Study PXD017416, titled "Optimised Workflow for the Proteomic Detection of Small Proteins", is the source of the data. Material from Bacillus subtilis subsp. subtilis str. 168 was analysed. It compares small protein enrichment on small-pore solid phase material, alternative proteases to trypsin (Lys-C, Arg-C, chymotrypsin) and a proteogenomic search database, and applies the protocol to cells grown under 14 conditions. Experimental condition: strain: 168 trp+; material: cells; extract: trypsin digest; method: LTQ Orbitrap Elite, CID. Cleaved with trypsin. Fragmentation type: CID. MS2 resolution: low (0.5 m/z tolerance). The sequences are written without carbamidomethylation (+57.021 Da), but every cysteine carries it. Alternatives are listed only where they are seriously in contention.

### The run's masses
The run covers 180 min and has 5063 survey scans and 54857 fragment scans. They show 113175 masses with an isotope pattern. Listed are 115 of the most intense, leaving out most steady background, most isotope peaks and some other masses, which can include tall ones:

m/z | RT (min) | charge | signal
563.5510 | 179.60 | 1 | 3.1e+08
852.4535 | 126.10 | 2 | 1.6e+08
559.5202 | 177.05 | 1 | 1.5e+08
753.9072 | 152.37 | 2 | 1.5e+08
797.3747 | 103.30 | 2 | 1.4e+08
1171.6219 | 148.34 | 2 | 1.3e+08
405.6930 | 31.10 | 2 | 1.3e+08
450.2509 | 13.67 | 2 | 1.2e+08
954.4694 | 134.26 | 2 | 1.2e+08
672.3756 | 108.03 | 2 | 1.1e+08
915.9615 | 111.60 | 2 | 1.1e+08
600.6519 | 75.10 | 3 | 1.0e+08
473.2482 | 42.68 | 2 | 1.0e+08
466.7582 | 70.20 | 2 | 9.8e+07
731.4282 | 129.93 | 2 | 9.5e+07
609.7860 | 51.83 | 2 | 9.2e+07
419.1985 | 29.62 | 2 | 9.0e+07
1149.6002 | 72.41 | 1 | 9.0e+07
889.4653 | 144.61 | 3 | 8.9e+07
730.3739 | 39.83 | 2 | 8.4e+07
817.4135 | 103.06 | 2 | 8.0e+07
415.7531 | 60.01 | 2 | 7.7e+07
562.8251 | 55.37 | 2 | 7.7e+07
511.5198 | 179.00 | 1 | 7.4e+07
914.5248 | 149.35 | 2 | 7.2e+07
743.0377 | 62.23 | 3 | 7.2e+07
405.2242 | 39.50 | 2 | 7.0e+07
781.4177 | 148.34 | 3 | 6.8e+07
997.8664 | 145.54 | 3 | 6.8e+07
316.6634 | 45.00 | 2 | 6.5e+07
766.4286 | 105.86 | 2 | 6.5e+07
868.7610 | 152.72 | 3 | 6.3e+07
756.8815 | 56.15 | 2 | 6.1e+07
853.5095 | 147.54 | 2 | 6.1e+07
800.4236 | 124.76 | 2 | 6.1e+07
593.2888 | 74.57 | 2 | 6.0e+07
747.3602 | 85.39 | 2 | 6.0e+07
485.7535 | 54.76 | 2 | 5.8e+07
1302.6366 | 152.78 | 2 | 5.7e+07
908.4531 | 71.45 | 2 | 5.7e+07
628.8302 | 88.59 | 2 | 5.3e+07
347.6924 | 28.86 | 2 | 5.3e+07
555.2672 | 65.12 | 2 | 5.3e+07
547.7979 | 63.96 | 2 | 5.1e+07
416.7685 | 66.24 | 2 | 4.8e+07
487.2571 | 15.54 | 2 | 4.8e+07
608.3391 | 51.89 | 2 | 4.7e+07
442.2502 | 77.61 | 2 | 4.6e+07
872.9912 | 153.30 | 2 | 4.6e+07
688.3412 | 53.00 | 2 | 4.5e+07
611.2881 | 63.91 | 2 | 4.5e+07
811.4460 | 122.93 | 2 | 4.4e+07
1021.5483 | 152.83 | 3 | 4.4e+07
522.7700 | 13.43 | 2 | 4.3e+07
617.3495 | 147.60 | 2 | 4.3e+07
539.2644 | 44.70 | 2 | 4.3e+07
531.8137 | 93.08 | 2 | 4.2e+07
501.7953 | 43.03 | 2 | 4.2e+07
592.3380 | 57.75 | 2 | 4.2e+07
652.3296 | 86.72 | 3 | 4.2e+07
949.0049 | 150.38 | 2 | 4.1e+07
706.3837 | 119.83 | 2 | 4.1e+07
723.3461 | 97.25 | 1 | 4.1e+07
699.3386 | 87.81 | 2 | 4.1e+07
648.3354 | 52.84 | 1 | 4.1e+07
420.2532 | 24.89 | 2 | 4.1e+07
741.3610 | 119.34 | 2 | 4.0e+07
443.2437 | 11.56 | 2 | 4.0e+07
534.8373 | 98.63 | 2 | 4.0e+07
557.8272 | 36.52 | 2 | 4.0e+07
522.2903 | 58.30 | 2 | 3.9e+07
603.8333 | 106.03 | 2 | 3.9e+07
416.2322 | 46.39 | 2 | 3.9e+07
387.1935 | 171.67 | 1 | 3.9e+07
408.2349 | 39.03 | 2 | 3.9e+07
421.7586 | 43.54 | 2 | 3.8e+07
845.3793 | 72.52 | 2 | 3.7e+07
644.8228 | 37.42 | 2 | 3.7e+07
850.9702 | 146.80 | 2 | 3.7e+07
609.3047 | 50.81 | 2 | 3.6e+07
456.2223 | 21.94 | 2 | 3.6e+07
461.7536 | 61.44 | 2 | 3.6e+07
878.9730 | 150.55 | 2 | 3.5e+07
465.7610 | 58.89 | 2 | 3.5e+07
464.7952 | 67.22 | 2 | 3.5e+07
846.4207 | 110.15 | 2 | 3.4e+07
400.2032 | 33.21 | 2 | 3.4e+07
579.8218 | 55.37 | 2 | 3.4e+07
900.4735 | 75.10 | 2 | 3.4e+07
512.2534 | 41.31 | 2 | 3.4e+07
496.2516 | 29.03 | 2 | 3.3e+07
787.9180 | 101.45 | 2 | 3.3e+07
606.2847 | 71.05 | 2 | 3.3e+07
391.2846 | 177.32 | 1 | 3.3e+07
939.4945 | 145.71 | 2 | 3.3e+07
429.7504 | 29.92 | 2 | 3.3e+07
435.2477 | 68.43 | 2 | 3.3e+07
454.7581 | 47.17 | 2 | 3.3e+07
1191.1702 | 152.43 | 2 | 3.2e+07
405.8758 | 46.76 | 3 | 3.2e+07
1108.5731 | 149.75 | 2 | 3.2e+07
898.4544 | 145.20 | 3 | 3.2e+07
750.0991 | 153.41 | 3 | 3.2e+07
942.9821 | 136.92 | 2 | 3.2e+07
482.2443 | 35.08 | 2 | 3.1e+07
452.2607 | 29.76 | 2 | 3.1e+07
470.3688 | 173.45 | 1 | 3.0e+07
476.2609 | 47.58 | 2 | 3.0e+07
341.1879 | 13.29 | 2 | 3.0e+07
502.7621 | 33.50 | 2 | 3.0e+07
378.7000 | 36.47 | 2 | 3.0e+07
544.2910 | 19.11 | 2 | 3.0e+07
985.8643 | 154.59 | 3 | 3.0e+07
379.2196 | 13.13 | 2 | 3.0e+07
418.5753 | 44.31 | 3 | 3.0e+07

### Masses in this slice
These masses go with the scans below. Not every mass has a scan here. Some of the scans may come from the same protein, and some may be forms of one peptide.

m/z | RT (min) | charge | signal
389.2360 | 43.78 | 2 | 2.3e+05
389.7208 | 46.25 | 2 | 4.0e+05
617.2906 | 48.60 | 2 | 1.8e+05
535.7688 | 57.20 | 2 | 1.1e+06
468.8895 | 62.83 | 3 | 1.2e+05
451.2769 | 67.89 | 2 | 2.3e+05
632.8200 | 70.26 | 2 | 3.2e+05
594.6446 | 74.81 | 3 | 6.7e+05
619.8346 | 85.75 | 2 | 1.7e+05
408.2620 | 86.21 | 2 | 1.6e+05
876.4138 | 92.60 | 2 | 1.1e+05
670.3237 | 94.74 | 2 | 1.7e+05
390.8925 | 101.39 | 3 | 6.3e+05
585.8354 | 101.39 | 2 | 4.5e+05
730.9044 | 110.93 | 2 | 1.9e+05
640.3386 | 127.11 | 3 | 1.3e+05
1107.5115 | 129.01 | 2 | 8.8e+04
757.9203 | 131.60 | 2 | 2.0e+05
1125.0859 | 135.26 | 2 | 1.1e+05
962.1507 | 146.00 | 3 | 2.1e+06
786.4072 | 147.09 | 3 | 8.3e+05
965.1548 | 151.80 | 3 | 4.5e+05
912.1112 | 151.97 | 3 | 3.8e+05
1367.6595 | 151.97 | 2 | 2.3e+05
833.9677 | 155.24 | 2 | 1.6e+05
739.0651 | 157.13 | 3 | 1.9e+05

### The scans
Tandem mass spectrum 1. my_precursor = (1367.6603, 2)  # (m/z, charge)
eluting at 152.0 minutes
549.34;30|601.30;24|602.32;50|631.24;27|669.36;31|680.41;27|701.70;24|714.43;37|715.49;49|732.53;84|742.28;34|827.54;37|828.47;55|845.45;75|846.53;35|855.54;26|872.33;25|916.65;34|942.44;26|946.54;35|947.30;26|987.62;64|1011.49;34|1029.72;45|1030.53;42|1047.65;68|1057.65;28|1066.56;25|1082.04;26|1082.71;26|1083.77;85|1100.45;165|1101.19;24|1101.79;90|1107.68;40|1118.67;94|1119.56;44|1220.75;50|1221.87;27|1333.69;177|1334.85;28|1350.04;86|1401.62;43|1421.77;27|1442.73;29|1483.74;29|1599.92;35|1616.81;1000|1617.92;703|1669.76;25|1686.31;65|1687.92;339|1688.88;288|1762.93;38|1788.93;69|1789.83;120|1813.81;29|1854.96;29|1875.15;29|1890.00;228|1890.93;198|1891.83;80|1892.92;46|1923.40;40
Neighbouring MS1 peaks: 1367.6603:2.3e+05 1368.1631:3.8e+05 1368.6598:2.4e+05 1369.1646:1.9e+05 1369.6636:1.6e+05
Best hit: EFNIDLITTAPSVIYDVYMTDGEK
Confidence in the match: 99%
Protein: Elongation factor 4 (lepA, P37949)
Identified fragments:
* 549.34 = y5
* 601.30 = b5-H2O
* 602.32 = b5-NH3
* 680.41 = y6
* 714.43 = b6-H2O
* 715.49 = b6-NH3
* 732.53 = b6
* 827.54 = b7-H2O
* 828.47 = b7-NH3
* 845.45 = b7
* 846.53 = b7 M+1
* 942.44 = y8
* 946.54 = b8
* 1029.72 = b9-H2O
* 1047.65 = b9
* 1057.65 = y9
* 1101.79 = b10-NH3
* 1118.67 = b10
* 1119.56 = b10 M+1
* 1333.69 = y11
* 1334.85 = y11 M+1
* 1616.81 = y14
* 1617.92 = y14 M+1
* 1687.92 = y15
* 1688.88 = y15 M+1
* 1788.93 = y16
* 1875.15 = b17-NH3
* 1890.00 = y17
* 1890.93 = y17 M+1

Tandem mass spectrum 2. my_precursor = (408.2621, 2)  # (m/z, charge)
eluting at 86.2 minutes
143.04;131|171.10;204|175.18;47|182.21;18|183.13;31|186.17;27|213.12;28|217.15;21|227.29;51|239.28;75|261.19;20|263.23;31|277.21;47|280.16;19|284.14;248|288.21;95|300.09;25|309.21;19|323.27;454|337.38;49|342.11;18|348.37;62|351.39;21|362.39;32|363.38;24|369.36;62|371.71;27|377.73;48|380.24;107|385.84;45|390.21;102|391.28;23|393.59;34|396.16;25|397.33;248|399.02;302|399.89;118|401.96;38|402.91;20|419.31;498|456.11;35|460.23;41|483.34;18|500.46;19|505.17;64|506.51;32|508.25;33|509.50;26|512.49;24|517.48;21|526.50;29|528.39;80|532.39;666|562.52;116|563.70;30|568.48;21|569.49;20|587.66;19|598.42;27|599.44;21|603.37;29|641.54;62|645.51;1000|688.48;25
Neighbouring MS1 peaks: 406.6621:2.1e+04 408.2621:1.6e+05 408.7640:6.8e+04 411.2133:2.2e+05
Best hit: GILIMIR
Confidence in the match: 99%
Protein: Thiamine pyrophosphokinase (thiN, O34664)
Identified fragments:
* 143.04 = a2
* 171.10 = b2
* 175.18 = y1
* 284.14 = b3
* 288.21 = y2
* 323.27 = y5 2+
* 369.36 = a4
* 380.24 = y6 2+ or b4-NH3
* 397.33 = b4
* 399.02 = precursor-H2O 2+
* 419.31 = y3
* 528.39 = b5
* 532.39 = y4
* 641.54 = b6
* 645.51 = y5

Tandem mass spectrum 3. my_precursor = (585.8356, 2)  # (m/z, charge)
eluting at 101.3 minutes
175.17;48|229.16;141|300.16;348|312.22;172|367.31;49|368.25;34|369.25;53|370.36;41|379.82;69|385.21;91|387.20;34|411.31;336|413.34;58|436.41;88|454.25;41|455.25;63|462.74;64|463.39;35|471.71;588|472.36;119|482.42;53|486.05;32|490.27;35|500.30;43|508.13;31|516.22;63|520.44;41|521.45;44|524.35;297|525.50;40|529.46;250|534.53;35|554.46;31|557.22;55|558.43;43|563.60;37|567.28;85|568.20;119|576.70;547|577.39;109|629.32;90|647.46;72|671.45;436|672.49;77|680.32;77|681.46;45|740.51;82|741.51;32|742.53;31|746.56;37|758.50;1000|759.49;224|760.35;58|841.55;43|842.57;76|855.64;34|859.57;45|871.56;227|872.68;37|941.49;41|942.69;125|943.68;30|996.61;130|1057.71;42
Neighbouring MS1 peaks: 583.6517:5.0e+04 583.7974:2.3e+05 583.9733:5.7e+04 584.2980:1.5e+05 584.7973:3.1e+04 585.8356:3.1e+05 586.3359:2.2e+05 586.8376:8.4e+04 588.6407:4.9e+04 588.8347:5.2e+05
Best hit: IDALSFIVHR
Confidence in the match: 99%
Protein: Elongation factor 4 (lepA, P37949)
Identified fragments:
* 175.17 = y1
* 229.16 = b2
* 300.16 = b3
* 312.22 = y2
* 379.82 = y6 2+
* 385.21 = a4
* 411.31 = y3
* 413.34 = b4
* 436.41 = y7 2+
* 471.71 = y8 2+
* 500.30 = b5
* 524.35 = y4
* 525.50 = y4 M+1
* 529.46 = y9 2+
* 576.70 = precursor-H2O 2+
* 629.32 = b6-H2O
* 647.46 = b6
* 671.45 = y5
* 672.49 = y5 M+1
* 740.51 = y6-H2O
* 758.50 = y6
* 759.49 = y6 M+1
* 841.55 = b8-H2O
* 859.57 = b8
* 871.56 = y7
* 872.68 = y7 M+1
* 942.69 = y8
* 943.68 = y8 M+1
* 996.61 = b9
* 1057.71 = y9

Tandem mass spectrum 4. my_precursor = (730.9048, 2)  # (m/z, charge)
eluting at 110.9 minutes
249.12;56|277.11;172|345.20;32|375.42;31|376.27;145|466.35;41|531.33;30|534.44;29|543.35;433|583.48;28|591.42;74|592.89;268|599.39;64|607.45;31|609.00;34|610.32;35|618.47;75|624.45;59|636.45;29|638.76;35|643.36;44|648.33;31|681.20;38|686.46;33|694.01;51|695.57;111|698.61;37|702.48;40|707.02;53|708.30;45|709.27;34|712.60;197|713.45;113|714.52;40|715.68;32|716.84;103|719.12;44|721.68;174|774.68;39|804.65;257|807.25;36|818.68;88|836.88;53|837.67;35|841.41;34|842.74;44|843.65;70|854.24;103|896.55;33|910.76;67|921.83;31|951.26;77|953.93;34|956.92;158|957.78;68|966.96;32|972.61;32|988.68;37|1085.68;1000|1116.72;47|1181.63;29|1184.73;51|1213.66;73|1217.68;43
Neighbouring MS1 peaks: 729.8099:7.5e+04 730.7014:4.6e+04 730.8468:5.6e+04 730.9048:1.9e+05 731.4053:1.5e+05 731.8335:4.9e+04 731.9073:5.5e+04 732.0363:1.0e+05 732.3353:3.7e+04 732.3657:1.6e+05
Best hit: FEVPGLSISSVTPK
Confidence in the match: 99%
Protein: Plipastatin synthase subunit B (ppsB, P39846)
Identified fragments:
* 249.12 = a2
* 277.11 = b2
* 345.20 = y3
* 376.27 = b3
* 531.33 = y5
* 543.35 = y11 2+
* 592.89 = y12 2+
* 618.47 = y6
* 643.36 = b6
* 702.48 = a7
* 712.60 = b7-H2O
* 713.45 = b7-H2O M+1
* 818.68 = y8
* 843.65 = b8
* 988.68 = y10
* 1085.68 = y11
* 1116.72 = b11
* 1184.73 = y12
* 1217.68 = b12

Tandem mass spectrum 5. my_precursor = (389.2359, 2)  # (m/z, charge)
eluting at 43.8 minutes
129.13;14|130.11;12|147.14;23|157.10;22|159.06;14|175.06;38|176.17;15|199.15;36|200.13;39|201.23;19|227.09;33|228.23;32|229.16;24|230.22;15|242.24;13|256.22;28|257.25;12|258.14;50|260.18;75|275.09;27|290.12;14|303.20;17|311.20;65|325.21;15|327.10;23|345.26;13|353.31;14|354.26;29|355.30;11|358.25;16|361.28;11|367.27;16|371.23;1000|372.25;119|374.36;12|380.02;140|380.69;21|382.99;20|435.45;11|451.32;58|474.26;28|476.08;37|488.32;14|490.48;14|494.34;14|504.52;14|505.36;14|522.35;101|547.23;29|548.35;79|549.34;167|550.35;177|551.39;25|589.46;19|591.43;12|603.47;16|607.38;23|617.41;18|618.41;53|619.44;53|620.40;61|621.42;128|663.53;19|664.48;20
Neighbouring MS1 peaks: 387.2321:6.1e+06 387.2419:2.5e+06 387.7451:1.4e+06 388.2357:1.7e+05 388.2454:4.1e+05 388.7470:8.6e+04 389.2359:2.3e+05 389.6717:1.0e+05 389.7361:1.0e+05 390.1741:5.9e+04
Best hit: GVVAYIR
Confidence in the match: 95%
Protein: Elongation factor 4 (lepA, P37949)
Identified fragments:
* 157.10 = b2
* 175.06 = y1
* 256.22 = b3
* 311.20 = y5 2+
* 380.02 = precursor-H2O 2+
* 451.32 = y3
* 522.35 = y4
* 621.42 = y5

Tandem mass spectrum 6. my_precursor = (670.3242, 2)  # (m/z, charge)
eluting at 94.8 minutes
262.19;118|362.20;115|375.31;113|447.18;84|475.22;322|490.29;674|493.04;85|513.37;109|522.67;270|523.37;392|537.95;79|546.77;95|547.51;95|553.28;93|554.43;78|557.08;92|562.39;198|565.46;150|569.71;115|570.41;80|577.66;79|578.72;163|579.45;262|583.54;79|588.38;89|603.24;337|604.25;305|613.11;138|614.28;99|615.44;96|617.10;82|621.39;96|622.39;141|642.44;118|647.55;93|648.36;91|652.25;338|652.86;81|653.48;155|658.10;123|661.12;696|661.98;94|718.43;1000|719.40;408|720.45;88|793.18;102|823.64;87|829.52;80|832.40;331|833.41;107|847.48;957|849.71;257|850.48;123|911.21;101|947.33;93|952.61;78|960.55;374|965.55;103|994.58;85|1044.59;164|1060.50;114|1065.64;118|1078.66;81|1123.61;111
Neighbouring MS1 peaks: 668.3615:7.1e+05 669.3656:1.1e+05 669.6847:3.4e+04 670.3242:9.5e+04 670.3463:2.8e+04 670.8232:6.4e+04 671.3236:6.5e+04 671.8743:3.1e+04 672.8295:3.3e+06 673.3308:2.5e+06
Best hit: ESYLEDIDISR
Confidence in the match: 99%
Protein: Plipastatin synthase subunit B (ppsB, P39846)
Identified fragments:
* 262.19 = y2
* 362.20 = b3-H2O
* 375.31 = y3
* 475.22 = b4-H2O
* 490.29 = y4
* 562.39 = y9 2+
* 603.24 = y5
* 622.39 = b5
* 661.12 = precursor-H2O 2+
* 718.43 = y6
* 719.40 = y6 M+1
* 829.52 = y7-H2O
* 832.40 = b7-H2O
* 833.41 = b7-H2O M+1
* 847.48 = y7
* 960.55 = y8
* 965.55 = b8
* 1060.50 = b9-H2O
* 1078.66 = b9
* 1123.61 = y9

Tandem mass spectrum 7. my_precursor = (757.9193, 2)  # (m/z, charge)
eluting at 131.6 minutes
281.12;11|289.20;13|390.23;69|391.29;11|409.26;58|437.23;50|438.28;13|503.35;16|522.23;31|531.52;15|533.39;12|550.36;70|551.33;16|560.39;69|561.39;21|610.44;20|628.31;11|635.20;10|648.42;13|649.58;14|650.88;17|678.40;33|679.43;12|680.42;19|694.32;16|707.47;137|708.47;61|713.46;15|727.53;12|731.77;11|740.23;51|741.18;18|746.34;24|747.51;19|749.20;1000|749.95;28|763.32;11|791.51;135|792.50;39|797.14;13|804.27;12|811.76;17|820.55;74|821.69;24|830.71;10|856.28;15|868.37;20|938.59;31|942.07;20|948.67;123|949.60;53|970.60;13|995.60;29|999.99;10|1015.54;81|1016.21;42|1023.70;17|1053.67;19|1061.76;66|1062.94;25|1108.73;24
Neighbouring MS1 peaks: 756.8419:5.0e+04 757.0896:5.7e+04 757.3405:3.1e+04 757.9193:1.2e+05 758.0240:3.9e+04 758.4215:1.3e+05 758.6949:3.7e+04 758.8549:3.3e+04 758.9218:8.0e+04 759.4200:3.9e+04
Best hit: QPDIIQIFGITGGR
Confidence in the match: 99%
Protein: Thiamine pyrophosphokinase (thiN, O34664)
Identified fragments:
* 390.23 = y4
* 391.29 = y4 M+1
* 437.23 = b4-NH3
* 438.28 = b4-NH3 M+1
* 550.36 = b5-NH3
* 551.33 = b5-NH3 M+1
* 560.39 = y6
* 561.39 = y6 M+1
* 678.40 = b6-NH3
* 679.43 = b6-NH3 M+1
* 707.47 = y7
* 708.47 = y7 M+1
* 749.20 = precursor-H2O 2+
* 791.51 = b7-NH3
* 792.50 = b7-NH3 M+1
* 820.55 = y8
* 821.69 = y8 M+1
* 938.59 = b8-NH3
* 948.67 = y9
* 949.60 = y9 M+1
* 995.60 = b9-NH3
* 1061.76 = y10
* 1062.94 = y10 M+1
* 1108.73 = b10-NH3

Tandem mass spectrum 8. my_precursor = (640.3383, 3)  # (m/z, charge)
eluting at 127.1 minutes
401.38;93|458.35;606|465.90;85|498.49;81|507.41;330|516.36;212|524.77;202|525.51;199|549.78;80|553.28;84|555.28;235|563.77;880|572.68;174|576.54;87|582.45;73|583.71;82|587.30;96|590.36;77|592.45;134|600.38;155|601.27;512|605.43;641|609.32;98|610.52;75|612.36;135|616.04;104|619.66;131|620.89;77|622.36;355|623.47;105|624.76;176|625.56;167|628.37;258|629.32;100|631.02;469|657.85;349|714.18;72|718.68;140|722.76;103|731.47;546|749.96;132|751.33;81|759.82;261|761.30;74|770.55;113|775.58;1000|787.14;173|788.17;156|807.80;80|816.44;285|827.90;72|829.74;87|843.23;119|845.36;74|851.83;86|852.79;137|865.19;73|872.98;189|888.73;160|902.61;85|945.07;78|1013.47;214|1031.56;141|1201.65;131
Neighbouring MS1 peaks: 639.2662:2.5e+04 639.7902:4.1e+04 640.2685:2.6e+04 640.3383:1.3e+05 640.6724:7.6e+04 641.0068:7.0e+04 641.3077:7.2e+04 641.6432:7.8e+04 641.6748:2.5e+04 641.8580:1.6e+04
Best hit: IVTFAGEAVTPDLLETSR
Confidence in the match: 25%
Protein: a variant or close relative of Plipastatin synthase subunit B (ppsB, P39846), if the peptide is right
Identified fragments:
* 465.90 = y8 2+
* 507.41 = y9-H2O 2+
* 516.36 = y9 2+
* 587.30 = y5-H2O
* 592.45 = b12-H2O 2+ or y11-H2O 2+
* 601.27 = b12 2+ or y11 2+
* 605.43 = y5
* 657.85 = b13 2+
* 761.30 = a8
* 816.44 = y7-NH3
* 829.74 = b16 2+
* 872.98 = b17 2+
* 1031.56 = y9
* 1201.65 = y11 or b12

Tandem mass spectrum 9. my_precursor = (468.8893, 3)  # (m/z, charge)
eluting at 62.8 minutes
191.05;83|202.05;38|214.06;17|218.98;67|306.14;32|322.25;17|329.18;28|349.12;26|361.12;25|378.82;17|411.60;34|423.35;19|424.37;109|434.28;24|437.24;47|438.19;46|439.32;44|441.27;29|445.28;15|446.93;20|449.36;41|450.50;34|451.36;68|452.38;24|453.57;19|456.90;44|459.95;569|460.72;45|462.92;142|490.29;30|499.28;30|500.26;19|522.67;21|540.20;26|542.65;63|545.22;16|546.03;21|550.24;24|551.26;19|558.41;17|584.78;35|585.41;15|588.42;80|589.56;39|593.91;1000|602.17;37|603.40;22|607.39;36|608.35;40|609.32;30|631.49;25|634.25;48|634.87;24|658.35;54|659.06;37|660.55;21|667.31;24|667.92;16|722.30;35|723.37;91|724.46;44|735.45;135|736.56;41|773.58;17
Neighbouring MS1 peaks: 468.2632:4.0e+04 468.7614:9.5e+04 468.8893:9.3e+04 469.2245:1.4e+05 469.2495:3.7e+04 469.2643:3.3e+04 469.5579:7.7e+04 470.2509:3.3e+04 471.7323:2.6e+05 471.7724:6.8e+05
Best hit: AFSDHPFLEGER
Confidence in the match: 99%
Protein: Plipastatin synthase subunit B (ppsB, P39846)
Identified fragments:
* 191.05 = a2
* 218.98 = b2
* 306.14 = b3
* 361.12 = y3
* 424.37 = y7 2+
* 462.92 = precursor-H2O 3+
* 490.29 = y4
* 593.91 = y10 2+

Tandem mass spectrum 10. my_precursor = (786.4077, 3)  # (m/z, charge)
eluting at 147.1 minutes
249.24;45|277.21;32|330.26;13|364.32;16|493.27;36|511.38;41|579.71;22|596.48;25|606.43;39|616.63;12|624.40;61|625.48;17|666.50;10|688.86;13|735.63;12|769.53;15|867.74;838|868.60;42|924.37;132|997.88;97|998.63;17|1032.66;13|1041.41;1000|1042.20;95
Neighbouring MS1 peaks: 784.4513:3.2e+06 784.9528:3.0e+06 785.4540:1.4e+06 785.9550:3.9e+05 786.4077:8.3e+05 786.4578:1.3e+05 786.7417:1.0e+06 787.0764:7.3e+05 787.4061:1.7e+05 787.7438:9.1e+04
Best hit: YISFIPFSEDIHELTLTGFK
Confidence in the match: 90%
Protein: Thiamine pyrophosphokinase (thiN, O34664)
Identified fragments:
* 249.24 = a2
* 364.32 = b3
* 493.27 = b4-H2O
* 511.38 = b4
* 596.48 = a5
* 606.43 = b5-H2O
* 624.40 = b5
* 625.48 = b5 M+1
* 666.50 = y6
* 867.74 = y15 2+
* 868.60 = b7
* 924.37 = y16 2+
* 997.88 = y17 2+
* 1041.41 = y18 2+

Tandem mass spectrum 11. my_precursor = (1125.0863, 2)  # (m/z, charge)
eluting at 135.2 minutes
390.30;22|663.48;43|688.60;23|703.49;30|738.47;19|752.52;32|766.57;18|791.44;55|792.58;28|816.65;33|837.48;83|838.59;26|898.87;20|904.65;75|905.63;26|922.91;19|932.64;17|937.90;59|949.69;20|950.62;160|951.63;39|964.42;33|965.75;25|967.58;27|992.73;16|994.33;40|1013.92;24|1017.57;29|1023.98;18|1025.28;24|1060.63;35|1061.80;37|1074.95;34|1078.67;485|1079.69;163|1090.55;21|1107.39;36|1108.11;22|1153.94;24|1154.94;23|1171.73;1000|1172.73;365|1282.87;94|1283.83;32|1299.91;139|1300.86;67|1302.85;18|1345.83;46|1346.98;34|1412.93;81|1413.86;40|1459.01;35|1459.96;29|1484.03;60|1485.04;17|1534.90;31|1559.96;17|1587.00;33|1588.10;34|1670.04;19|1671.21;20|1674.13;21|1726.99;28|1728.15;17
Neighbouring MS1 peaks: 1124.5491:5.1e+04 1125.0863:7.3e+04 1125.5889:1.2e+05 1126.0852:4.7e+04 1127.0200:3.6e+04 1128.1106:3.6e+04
Best hit: YVIFGGEALQPGLLQSWNEK
Confidence in the match: 99%
Protein: Plipastatin synthase subunit B (ppsB, P39846)
Identified fragments:
* 390.30 = y3
* 663.48 = y5
* 766.57 = b7
* 791.44 = y6
* 792.58 = y6 M+1
* 837.48 = b8
* 838.59 = b8 M+1
* 904.65 = y7
* 905.63 = y7 M+1
* 932.64 = b9-H2O
* 950.62 = b9
* 951.63 = b9 M+1
* 994.33 = y18 2+
* 1017.57 = y8
* 1060.63 = b10-H2O
* 1061.80 = b10-NH3
* 1078.67 = b10
* 1079.69 = b10 M+1
* 1171.73 = y10
* 1172.73 = y10 M+1
* 1282.87 = y11-NH3
* 1283.83 = y11-NH3 M+1
* 1299.91 = y11
* 1300.86 = y11 M+1
* 1345.83 = b13
* 1346.98 = b13 M+1
* 1412.93 = y12
* 1413.86 = y12 M+1
* 1459.01 = b14
* 1459.96 = b14 M+1
* 1484.03 = y13
* 1485.04 = y13 M+1
* 1587.00 = b15
* 1588.10 = b15 M+1
* 1670.04 = y15
* 1671.21 = y15 M+1
* 1674.13 = b16
* 1726.99 = y16
* 1728.15 = y16 M+1

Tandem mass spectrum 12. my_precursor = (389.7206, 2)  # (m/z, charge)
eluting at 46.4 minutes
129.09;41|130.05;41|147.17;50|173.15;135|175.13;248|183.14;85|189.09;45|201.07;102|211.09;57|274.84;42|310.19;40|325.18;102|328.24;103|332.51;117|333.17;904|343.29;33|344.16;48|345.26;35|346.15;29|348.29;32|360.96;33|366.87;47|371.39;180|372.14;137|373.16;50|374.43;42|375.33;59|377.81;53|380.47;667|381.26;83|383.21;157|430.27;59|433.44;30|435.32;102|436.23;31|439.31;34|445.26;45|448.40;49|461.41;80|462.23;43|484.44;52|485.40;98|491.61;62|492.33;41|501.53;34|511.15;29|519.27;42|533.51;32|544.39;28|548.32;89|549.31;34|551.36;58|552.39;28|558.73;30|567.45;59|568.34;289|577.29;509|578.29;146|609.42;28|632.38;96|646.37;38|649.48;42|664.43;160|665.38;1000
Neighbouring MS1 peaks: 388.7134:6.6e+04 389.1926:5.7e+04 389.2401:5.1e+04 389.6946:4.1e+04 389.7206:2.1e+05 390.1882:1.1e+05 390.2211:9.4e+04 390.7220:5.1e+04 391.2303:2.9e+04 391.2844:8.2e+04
Best hit: not identified

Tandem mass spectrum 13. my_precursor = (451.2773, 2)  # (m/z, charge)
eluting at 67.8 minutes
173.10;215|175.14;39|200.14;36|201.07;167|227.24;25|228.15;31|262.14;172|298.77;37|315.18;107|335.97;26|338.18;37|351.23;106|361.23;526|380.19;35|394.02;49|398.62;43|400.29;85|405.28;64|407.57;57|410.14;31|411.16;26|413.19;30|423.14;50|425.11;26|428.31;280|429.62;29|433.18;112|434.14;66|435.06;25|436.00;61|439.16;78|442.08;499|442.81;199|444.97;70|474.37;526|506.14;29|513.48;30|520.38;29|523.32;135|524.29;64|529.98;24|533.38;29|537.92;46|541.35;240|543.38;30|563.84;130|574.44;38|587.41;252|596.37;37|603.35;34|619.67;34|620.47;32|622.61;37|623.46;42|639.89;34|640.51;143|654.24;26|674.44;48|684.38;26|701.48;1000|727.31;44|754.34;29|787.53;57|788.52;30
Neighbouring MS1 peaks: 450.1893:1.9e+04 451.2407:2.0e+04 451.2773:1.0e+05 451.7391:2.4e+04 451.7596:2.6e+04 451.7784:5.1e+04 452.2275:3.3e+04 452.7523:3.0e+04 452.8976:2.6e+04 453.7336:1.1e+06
Best hit: SLNLLVSR
Confidence in the match: 99%
Protein: Plipastatin synthase subunit B (ppsB, P39846)
Identified fragments:
* 173.10 = a2
* 175.14 = y1
* 201.07 = b2
* 262.14 = y2
* 315.18 = b3
* 351.23 = y6 2+
* 361.23 = y3
* 400.29 = a4
* 428.31 = b4
* 442.08 = precursor-H2O 2+
* 474.37 = y4
* 523.32 = b5-H2O
* 541.35 = b5
* 587.41 = y5
* 623.46 = b6-NH3
* 640.51 = b6
* 684.38 = y6-NH3
* 701.48 = y6

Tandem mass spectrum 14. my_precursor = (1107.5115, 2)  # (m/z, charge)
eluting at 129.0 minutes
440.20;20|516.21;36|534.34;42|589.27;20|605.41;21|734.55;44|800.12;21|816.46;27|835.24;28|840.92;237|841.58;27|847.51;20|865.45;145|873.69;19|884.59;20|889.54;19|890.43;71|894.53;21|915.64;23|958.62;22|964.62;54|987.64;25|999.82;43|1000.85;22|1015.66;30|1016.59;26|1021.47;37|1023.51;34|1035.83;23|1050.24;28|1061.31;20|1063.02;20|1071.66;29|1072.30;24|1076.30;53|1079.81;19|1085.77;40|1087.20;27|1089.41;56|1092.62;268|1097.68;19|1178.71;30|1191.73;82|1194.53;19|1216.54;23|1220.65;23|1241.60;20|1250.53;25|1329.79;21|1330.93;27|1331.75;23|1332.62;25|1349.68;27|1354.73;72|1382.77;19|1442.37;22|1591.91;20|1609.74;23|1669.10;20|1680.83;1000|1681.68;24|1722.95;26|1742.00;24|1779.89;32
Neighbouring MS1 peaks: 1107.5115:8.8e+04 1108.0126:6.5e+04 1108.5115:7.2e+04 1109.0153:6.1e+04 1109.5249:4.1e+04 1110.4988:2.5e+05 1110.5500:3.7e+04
Best hit: ATMMVPNDYVGAVMELCQGK
Confidence in the match: 99%
Protein: Elongation factor 4 (lepA, P37949)
Identified fragments:
* 534.34 = b5
* 605.41 = y5
* 734.55 = y6
* 840.92 = y15 2+
* 847.51 = y7-H2O
* 865.45 = y7
* 964.62 = y8
* 1023.51 = b9
* 1092.62 = y10
* 1191.73 = y11
* 1250.53 = b12
* 1332.62 = b13-NH3
* 1349.68 = b13
* 1354.73 = y12
* 1591.91 = b15-H2O
* 1609.74 = b15
* 1680.83 = y15
* 1681.68 = y15 M+1
* 1722.95 = b16
* 1779.89 = y16

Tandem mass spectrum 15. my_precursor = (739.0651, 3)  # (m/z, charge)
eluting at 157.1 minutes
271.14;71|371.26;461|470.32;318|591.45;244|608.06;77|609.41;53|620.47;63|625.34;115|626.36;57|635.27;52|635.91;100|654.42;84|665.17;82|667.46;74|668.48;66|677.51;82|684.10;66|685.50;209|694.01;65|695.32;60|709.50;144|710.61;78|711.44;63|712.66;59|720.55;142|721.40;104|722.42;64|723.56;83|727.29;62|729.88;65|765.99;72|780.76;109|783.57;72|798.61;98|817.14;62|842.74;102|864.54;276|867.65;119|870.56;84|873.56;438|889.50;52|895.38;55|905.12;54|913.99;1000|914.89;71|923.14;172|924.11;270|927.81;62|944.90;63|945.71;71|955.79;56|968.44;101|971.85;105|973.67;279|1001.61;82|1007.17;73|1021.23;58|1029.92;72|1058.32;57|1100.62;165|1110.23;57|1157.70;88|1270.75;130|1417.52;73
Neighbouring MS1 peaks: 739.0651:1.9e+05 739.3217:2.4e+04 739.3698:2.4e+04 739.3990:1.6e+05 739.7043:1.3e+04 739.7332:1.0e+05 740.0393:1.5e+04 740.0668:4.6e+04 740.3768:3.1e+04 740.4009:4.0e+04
Best hit: PSAIDGIESMVGLFINTVPVR
Confidence in the match: 99%
Protein: Plipastatin synthase subunit B (ppsB, P39846)
Identified fragments:
* 371.26 = y3
* 470.32 = y4
* 608.06 = y11 2+
* 635.91 = b13 2+
* 654.42 = b7
* 667.46 = y6-H2O
* 685.50 = y6
* 709.50 = b14 2+
* 765.99 = b15 2+
* 783.57 = b8
* 798.61 = y7
* 864.54 = b17-H2O 2+
* 870.56 = b9
* 873.56 = b17 2+
* 913.99 = b18-H2O 2+
* 923.14 = b18 2+
* 924.11 = y17 2+
* 945.71 = y8
* 971.85 = b19 2+ or y18-H2O 2+
* 1001.61 = b10
* 1007.17 = y19-H2O 2+
* 1021.23 = b20 2+
* 1100.62 = b11
* 1157.70 = b12
* 1270.75 = b13

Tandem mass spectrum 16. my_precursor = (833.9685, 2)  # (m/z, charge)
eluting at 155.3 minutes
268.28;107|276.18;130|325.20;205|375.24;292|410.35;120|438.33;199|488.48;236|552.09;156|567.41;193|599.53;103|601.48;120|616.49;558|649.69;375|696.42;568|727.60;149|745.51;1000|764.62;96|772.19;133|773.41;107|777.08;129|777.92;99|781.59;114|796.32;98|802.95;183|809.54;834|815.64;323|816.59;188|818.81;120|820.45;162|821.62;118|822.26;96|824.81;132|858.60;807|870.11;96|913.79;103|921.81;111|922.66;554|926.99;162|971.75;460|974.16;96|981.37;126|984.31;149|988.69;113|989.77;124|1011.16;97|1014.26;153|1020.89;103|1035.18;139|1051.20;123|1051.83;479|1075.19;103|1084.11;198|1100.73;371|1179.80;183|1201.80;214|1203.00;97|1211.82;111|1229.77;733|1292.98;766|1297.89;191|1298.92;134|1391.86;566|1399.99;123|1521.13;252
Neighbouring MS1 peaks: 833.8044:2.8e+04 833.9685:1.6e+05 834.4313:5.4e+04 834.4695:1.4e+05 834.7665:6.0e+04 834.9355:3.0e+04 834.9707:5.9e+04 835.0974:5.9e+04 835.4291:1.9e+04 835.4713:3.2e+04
Best hit: (+26)-AGIGIEEILEQIVEK
Confidence in the match: 90%
Protein: Elongation factor 4 (lepA, P37949)
Identified fragments:
* 268.28 = b3
* 276.18 = y2
* 325.20 = b4
* 375.24 = y3
* 410.35 = a5
* 438.33 = b5
* 488.48 = y4
* 567.41 = b6
* 599.53 = y5-NH3
* 616.49 = y5
* 696.42 = b7
* 727.60 = y6-H2O
* 745.51 = y6
* 781.59 = a8
* 809.54 = b8
* 858.60 = y7
* 922.66 = b9
* 971.75 = y8
* 1051.83 = b10
* 1100.73 = y9
* 1179.80 = b11
* 1229.77 = y10
* 1292.98 = b12
* 1391.86 = b13
* 1399.99 = y12

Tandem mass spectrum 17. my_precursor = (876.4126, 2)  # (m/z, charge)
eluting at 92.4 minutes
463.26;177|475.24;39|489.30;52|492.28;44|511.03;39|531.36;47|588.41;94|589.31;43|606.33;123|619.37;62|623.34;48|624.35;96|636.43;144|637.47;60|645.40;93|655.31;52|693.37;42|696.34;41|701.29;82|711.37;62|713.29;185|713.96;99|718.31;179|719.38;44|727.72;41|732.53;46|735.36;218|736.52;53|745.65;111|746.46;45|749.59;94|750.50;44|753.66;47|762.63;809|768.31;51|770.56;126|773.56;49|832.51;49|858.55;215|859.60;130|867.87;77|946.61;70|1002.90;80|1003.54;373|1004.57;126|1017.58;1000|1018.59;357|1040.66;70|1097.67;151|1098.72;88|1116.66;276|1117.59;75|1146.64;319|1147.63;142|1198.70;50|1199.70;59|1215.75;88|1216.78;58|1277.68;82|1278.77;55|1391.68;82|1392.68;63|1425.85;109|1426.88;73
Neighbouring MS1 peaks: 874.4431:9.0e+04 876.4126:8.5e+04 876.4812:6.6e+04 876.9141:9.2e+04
Best hit: FNVNMEPFQNENIR
Confidence in the match: 99%
Protein: Dipeptide-binding protein DppE (dppE, P26906)
Identified fragments:
* 475.24 = b4
* 531.36 = y4
* 588.41 = b5-H2O
* 606.33 = b5
* 645.40 = y5
* 696.34 = y11 2+
* 718.31 = b6-NH3
* 719.38 = b6-NH3 M+1
* 735.36 = b6
* 736.52 = b6 M+1
* 773.56 = y6
* 832.51 = b7
* 1017.58 = y8
* 1018.59 = y8 M+1
* 1146.64 = y9
* 1147.63 = y9 M+1
* 1277.68 = y10
* 1278.77 = y10 M+1
* 1391.68 = y11
* 1392.68 = y11 M+1

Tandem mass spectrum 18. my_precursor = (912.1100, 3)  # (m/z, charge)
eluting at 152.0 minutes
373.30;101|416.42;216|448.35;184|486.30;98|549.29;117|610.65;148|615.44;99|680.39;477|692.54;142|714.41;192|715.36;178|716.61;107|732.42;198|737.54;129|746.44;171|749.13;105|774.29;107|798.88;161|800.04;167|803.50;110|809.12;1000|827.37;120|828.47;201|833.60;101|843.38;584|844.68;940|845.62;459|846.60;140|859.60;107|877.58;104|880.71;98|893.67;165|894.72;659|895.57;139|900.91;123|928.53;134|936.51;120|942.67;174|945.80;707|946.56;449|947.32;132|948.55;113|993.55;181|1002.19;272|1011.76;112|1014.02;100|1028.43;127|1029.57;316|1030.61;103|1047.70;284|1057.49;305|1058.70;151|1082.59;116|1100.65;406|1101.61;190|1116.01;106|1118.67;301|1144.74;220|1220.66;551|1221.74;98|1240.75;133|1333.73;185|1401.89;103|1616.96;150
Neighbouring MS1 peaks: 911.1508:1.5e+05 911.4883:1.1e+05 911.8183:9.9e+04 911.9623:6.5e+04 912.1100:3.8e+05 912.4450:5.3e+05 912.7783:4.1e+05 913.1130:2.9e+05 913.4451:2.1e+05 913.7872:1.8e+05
The same neutral mass as scan 1, in a different charge state and at about the same time. Shared peaks include that scan's b6, b9, b10, y5, y6, y9, y11 and y14.
Best hit: EFNIDLITTAPSVIYDVYMTDGEK
Confidence in the match: 99%
Protein: Elongation factor 4 (lepA, P37949)
Identified fragments:
* 373.30 = b3-H2O
* 448.35 = y4
* 486.30 = b4-H2O
* 549.29 = y5
* 680.39 = y6
* 692.54 = b13-H2O 2+
* 714.41 = b6-H2O
* 732.42 = b6
* 749.13 = b14-H2O 2+
* 800.04 = y14-H2O 2+
* 809.12 = y14 2+
* 828.47 = b7-NH3
* 843.38 = y7
* 844.68 = y15 2+
* 894.72 = y16 2+
* 928.53 = b8-H2O
* 936.51 = y17-H2O 2+
* 945.80 = y17 2+
* 1002.19 = y18 2+
* 1028.43 = b18 2+
* 1029.57 = b9-H2O
* 1047.70 = b9
* 1057.49 = y9
* 1100.65 = b10-H2O
* 1116.01 = y20 2+
* 1118.67 = b10
* 1220.66 = y10
* 1221.74 = y10 M+1
* 1333.73 = y11
* 1401.89 = b13
* 1616.96 = y14

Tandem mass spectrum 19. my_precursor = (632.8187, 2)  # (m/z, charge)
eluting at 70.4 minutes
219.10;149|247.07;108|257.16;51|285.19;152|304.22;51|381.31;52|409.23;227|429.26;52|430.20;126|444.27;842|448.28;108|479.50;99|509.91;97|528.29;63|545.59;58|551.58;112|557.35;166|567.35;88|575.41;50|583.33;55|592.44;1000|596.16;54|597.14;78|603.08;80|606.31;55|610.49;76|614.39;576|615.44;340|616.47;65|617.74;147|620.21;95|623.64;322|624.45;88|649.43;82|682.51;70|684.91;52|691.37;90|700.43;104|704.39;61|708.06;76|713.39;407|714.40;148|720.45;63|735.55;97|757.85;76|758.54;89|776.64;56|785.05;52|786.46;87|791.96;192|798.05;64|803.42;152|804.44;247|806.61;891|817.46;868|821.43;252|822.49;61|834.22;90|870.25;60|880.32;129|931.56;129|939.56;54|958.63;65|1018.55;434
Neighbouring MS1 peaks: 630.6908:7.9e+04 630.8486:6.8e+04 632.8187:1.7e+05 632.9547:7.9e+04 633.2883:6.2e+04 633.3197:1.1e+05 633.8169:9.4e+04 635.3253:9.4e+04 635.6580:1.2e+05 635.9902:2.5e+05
Best hit: FVSNPYLPGDR
Confidence in the match: 99%
Protein: Plipastatin synthase subunit B (ppsB, P39846)
Identified fragments:
* 219.10 = a2
* 247.07 = b2
* 409.23 = y7 2+
* 430.20 = b4-H2O
* 444.27 = y4
* 448.28 = b4
* 509.91 = y9 2+
* 528.29 = b5-NH3
* 557.35 = y5
* 623.64 = precursor-H2O 2+
* 691.37 = b6-NH3
* 720.45 = y6
* 803.42 = b7-H2O
* 804.44 = b7-NH3
* 817.46 = y7
* 821.43 = b7
* 822.49 = b7 M+1
* 931.56 = y8
* 958.63 = b9-NH3
* 1018.55 = y9

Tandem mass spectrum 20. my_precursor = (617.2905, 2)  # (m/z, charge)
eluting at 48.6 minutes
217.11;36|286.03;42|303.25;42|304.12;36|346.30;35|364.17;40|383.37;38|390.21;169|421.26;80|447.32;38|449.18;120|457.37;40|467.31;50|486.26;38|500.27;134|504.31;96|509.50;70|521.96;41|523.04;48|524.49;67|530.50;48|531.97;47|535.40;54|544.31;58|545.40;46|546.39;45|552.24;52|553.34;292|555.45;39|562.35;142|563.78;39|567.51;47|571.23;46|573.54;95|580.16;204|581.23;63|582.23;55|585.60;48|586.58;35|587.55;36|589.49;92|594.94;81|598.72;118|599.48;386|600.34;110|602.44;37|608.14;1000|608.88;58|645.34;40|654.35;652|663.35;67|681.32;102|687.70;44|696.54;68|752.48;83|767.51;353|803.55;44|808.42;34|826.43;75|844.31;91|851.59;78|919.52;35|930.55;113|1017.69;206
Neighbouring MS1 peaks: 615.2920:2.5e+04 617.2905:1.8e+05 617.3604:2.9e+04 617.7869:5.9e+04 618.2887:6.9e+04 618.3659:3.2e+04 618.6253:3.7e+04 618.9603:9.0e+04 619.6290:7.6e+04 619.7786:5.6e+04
Best hit: TDSYLTYSQR
Confidence in the match: 99%
Protein: Plipastatin synthase subunit B (ppsB, P39846)
Identified fragments:
* 217.11 = b2
* 303.25 = y2
* 390.21 = y3
* 449.18 = b4-H2O
* 467.31 = b4
* 500.27 = y8-H2O 2+
* 553.34 = y4
* 562.35 = b5-H2O
* 580.16 = b5
* 581.23 = b5 M+1
* 608.14 = precursor-H2O 2+
* 654.35 = y5
* 663.35 = b6-H2O
* 681.32 = b6
* 767.51 = y6
* 826.43 = b7-H2O
* 844.31 = b7
* 930.55 = y7
* 1017.69 = y8

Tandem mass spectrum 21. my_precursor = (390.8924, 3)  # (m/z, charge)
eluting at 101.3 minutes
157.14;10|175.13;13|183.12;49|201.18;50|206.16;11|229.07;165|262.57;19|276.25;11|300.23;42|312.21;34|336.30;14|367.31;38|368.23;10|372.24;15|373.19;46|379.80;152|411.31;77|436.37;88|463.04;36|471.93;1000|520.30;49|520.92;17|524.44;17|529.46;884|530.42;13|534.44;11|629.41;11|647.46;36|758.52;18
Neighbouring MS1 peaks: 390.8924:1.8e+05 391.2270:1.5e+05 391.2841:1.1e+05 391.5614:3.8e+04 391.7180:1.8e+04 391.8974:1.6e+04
Same neutral mass as scan 3, in a different charge state and at about the same time. Shared peaks include scan 3's b6, y2, y3, y6, y6 2+, y7 2+, y8 2+ and y9 2+.
Best hit: IDALSFIVHR
Confidence in the match: 99%
Protein: Elongation factor 4 (lepA, P37949)
Identified fragments:
* 201.18 = a2
* 229.07 = b2
* 300.23 = b3
* 312.21 = y2
* 379.80 = y6 2+
* 411.31 = y3
* 436.37 = y7 2+
* 463.04 = y8-H2O 2+
* 471.93 = y8 2+
* 520.30 = y9-H2O 2+
* 529.46 = y9 2+
* 647.46 = b6
* 758.52 = y6

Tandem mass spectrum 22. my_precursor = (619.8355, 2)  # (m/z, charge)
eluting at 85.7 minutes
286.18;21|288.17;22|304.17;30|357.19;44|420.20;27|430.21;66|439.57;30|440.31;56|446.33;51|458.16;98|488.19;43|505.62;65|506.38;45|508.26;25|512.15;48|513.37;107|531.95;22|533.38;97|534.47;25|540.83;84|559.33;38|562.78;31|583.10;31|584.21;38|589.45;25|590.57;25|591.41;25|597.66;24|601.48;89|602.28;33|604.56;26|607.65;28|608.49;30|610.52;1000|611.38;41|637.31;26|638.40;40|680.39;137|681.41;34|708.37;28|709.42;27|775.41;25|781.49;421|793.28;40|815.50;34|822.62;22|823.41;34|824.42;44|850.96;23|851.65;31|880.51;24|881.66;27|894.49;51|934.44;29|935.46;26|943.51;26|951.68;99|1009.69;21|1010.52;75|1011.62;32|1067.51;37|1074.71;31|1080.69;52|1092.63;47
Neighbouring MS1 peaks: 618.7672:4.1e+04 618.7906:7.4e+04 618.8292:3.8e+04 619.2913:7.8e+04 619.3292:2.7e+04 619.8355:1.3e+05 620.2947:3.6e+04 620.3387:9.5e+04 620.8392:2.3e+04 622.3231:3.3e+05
Best hit: SAEGITFSSLVK
Confidence in the match: 99%
Protein: Plipastatin synthase subunit B (ppsB, P39846)
Identified fragments:
* 288.17 = b3
* 430.21 = a5
* 440.31 = b5-H2O
* 446.33 = y4
* 458.16 = b5
* 533.38 = y5
* 534.47 = y5 M+1
* 540.83 = y10 2+
* 559.33 = b6
* 610.52 = precursor-H2O 2+
* 680.39 = y6
* 681.41 = y6 M+1
* 775.41 = b8-H2O
* 781.49 = y7
* 793.28 = b8
* 880.51 = b9
* 894.49 = y8
* 951.68 = y9
* 1074.71 = b11-H2O
* 1080.69 = y10
* 1092.63 = b11

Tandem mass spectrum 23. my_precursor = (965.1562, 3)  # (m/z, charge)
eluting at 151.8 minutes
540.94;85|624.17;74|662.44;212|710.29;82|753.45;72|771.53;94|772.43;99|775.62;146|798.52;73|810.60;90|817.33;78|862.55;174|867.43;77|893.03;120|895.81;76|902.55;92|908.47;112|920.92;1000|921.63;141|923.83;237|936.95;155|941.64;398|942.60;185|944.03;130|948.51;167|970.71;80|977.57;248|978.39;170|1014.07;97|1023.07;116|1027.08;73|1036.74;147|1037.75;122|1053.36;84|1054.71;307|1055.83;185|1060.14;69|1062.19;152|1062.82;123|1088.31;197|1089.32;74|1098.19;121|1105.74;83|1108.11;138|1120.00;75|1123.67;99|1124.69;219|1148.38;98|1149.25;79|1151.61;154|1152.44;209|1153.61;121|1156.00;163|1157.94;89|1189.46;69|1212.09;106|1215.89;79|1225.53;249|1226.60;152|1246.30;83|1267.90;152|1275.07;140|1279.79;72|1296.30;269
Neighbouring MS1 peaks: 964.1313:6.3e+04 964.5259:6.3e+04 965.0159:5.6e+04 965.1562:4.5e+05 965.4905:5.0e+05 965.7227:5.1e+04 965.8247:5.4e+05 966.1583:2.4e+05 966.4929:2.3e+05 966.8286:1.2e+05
Best hit: GTVTLLDAGIIPVEAFGDFDSITEQER
Confidence in the match: 90%
Protein: Thiamine pyrophosphokinase (thiN, O34664)
Identified fragments:
* 662.44 = y5
* 753.45 = b8-H2O
* 771.53 = b8
* 775.62 = y6
* 862.55 = y7
* 920.92 = y16 2+
* 941.64 = b10
* 942.60 = b10 M+1
* 977.57 = y8
* 978.39 = y8 M+1
* 1036.74 = b11-H2O
* 1037.75 = b11-H2O M+1
* 1054.71 = b11
* 1055.83 = b11 M+1
* 1060.14 = b21 2+
* 1062.19 = y19 2+
* 1124.69 = y9

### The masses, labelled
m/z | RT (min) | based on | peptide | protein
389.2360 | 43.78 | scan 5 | GVVAYIR | lepA
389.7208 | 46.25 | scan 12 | unassigned | -
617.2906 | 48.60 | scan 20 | TDSYLTYSQR | ppsB
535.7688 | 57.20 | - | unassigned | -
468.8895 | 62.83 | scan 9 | AFSDHPFLEGER | ppsB
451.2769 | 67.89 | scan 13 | SLNLLVSR | ppsB
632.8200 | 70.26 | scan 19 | FVSNPYLPGDR | ppsB
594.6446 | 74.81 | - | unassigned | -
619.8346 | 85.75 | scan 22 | SAEGITFSSLVK | ppsB
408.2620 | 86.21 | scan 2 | GILIMIR | thiN
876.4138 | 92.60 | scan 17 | FNVNMEPFQNENIR | dppE
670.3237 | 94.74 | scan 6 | ESYLEDIDISR | ppsB
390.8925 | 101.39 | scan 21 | IDALSFIVHR | lepA
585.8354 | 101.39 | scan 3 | IDALSFIVHR | lepA
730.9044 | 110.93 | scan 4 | FEVPGLSISSVTPK | ppsB
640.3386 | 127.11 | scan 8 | IVTFAGEAVTPDLLETSR (only a guess) | a variant or close relative of ppsB, if the peptide is right
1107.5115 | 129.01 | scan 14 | ATMMVPNDYVGAVMELCQGK | lepA
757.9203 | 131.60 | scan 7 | QPDIIQIFGITGGR | thiN
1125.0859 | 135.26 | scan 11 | YVIFGGEALQPGLLQSWNEK | ppsB
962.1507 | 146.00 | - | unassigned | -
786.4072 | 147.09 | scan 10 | YISFIPFSEDIHELTLTGFK | thiN
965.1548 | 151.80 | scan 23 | GTVTLLDAGIIPVEAFGDFDSITEQER | thiN
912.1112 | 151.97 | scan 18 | EFNIDLITTAPSVIYDVYMTDGEK | lepA
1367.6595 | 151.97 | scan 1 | EFNIDLITTAPSVIYDVYMTDGEK | lepA
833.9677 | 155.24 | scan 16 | (+26)-AGIGIEEILEQIVEK | lepA
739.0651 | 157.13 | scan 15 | PSAIDGIESMVGLFINTVPVR | ppsB

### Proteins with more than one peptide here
- Scans 1, 3, 5, 14, 16, 18 and 21: 5 peptides of Elongation factor 4 (lepA, P37949). These scans cover residues 175-189, 215-221, 368-391, 416-435 and 503-512 of its 612 residues.
- Scans 2, 7, 10 and 23: 4 peptides of Thiamine pyrophosphokinase (thiN, O34664). These scans cover residues 34-60, 93-106, 154-173 and 205-211 of its 214 residues.
- Scans 4, 6, 9, 11, 13, 15, 19, 20 and 22: 9 peptides of Plipastatin synthase subunit B (ppsB, P39846). These scans cover residues 53-60, 286-306, 309-320, 825-836, 1402-1415, 1760-1779, 1864-1874, 2258-2267 and 2367-2377 of its 2560 residues. Scan 8 may belong here too.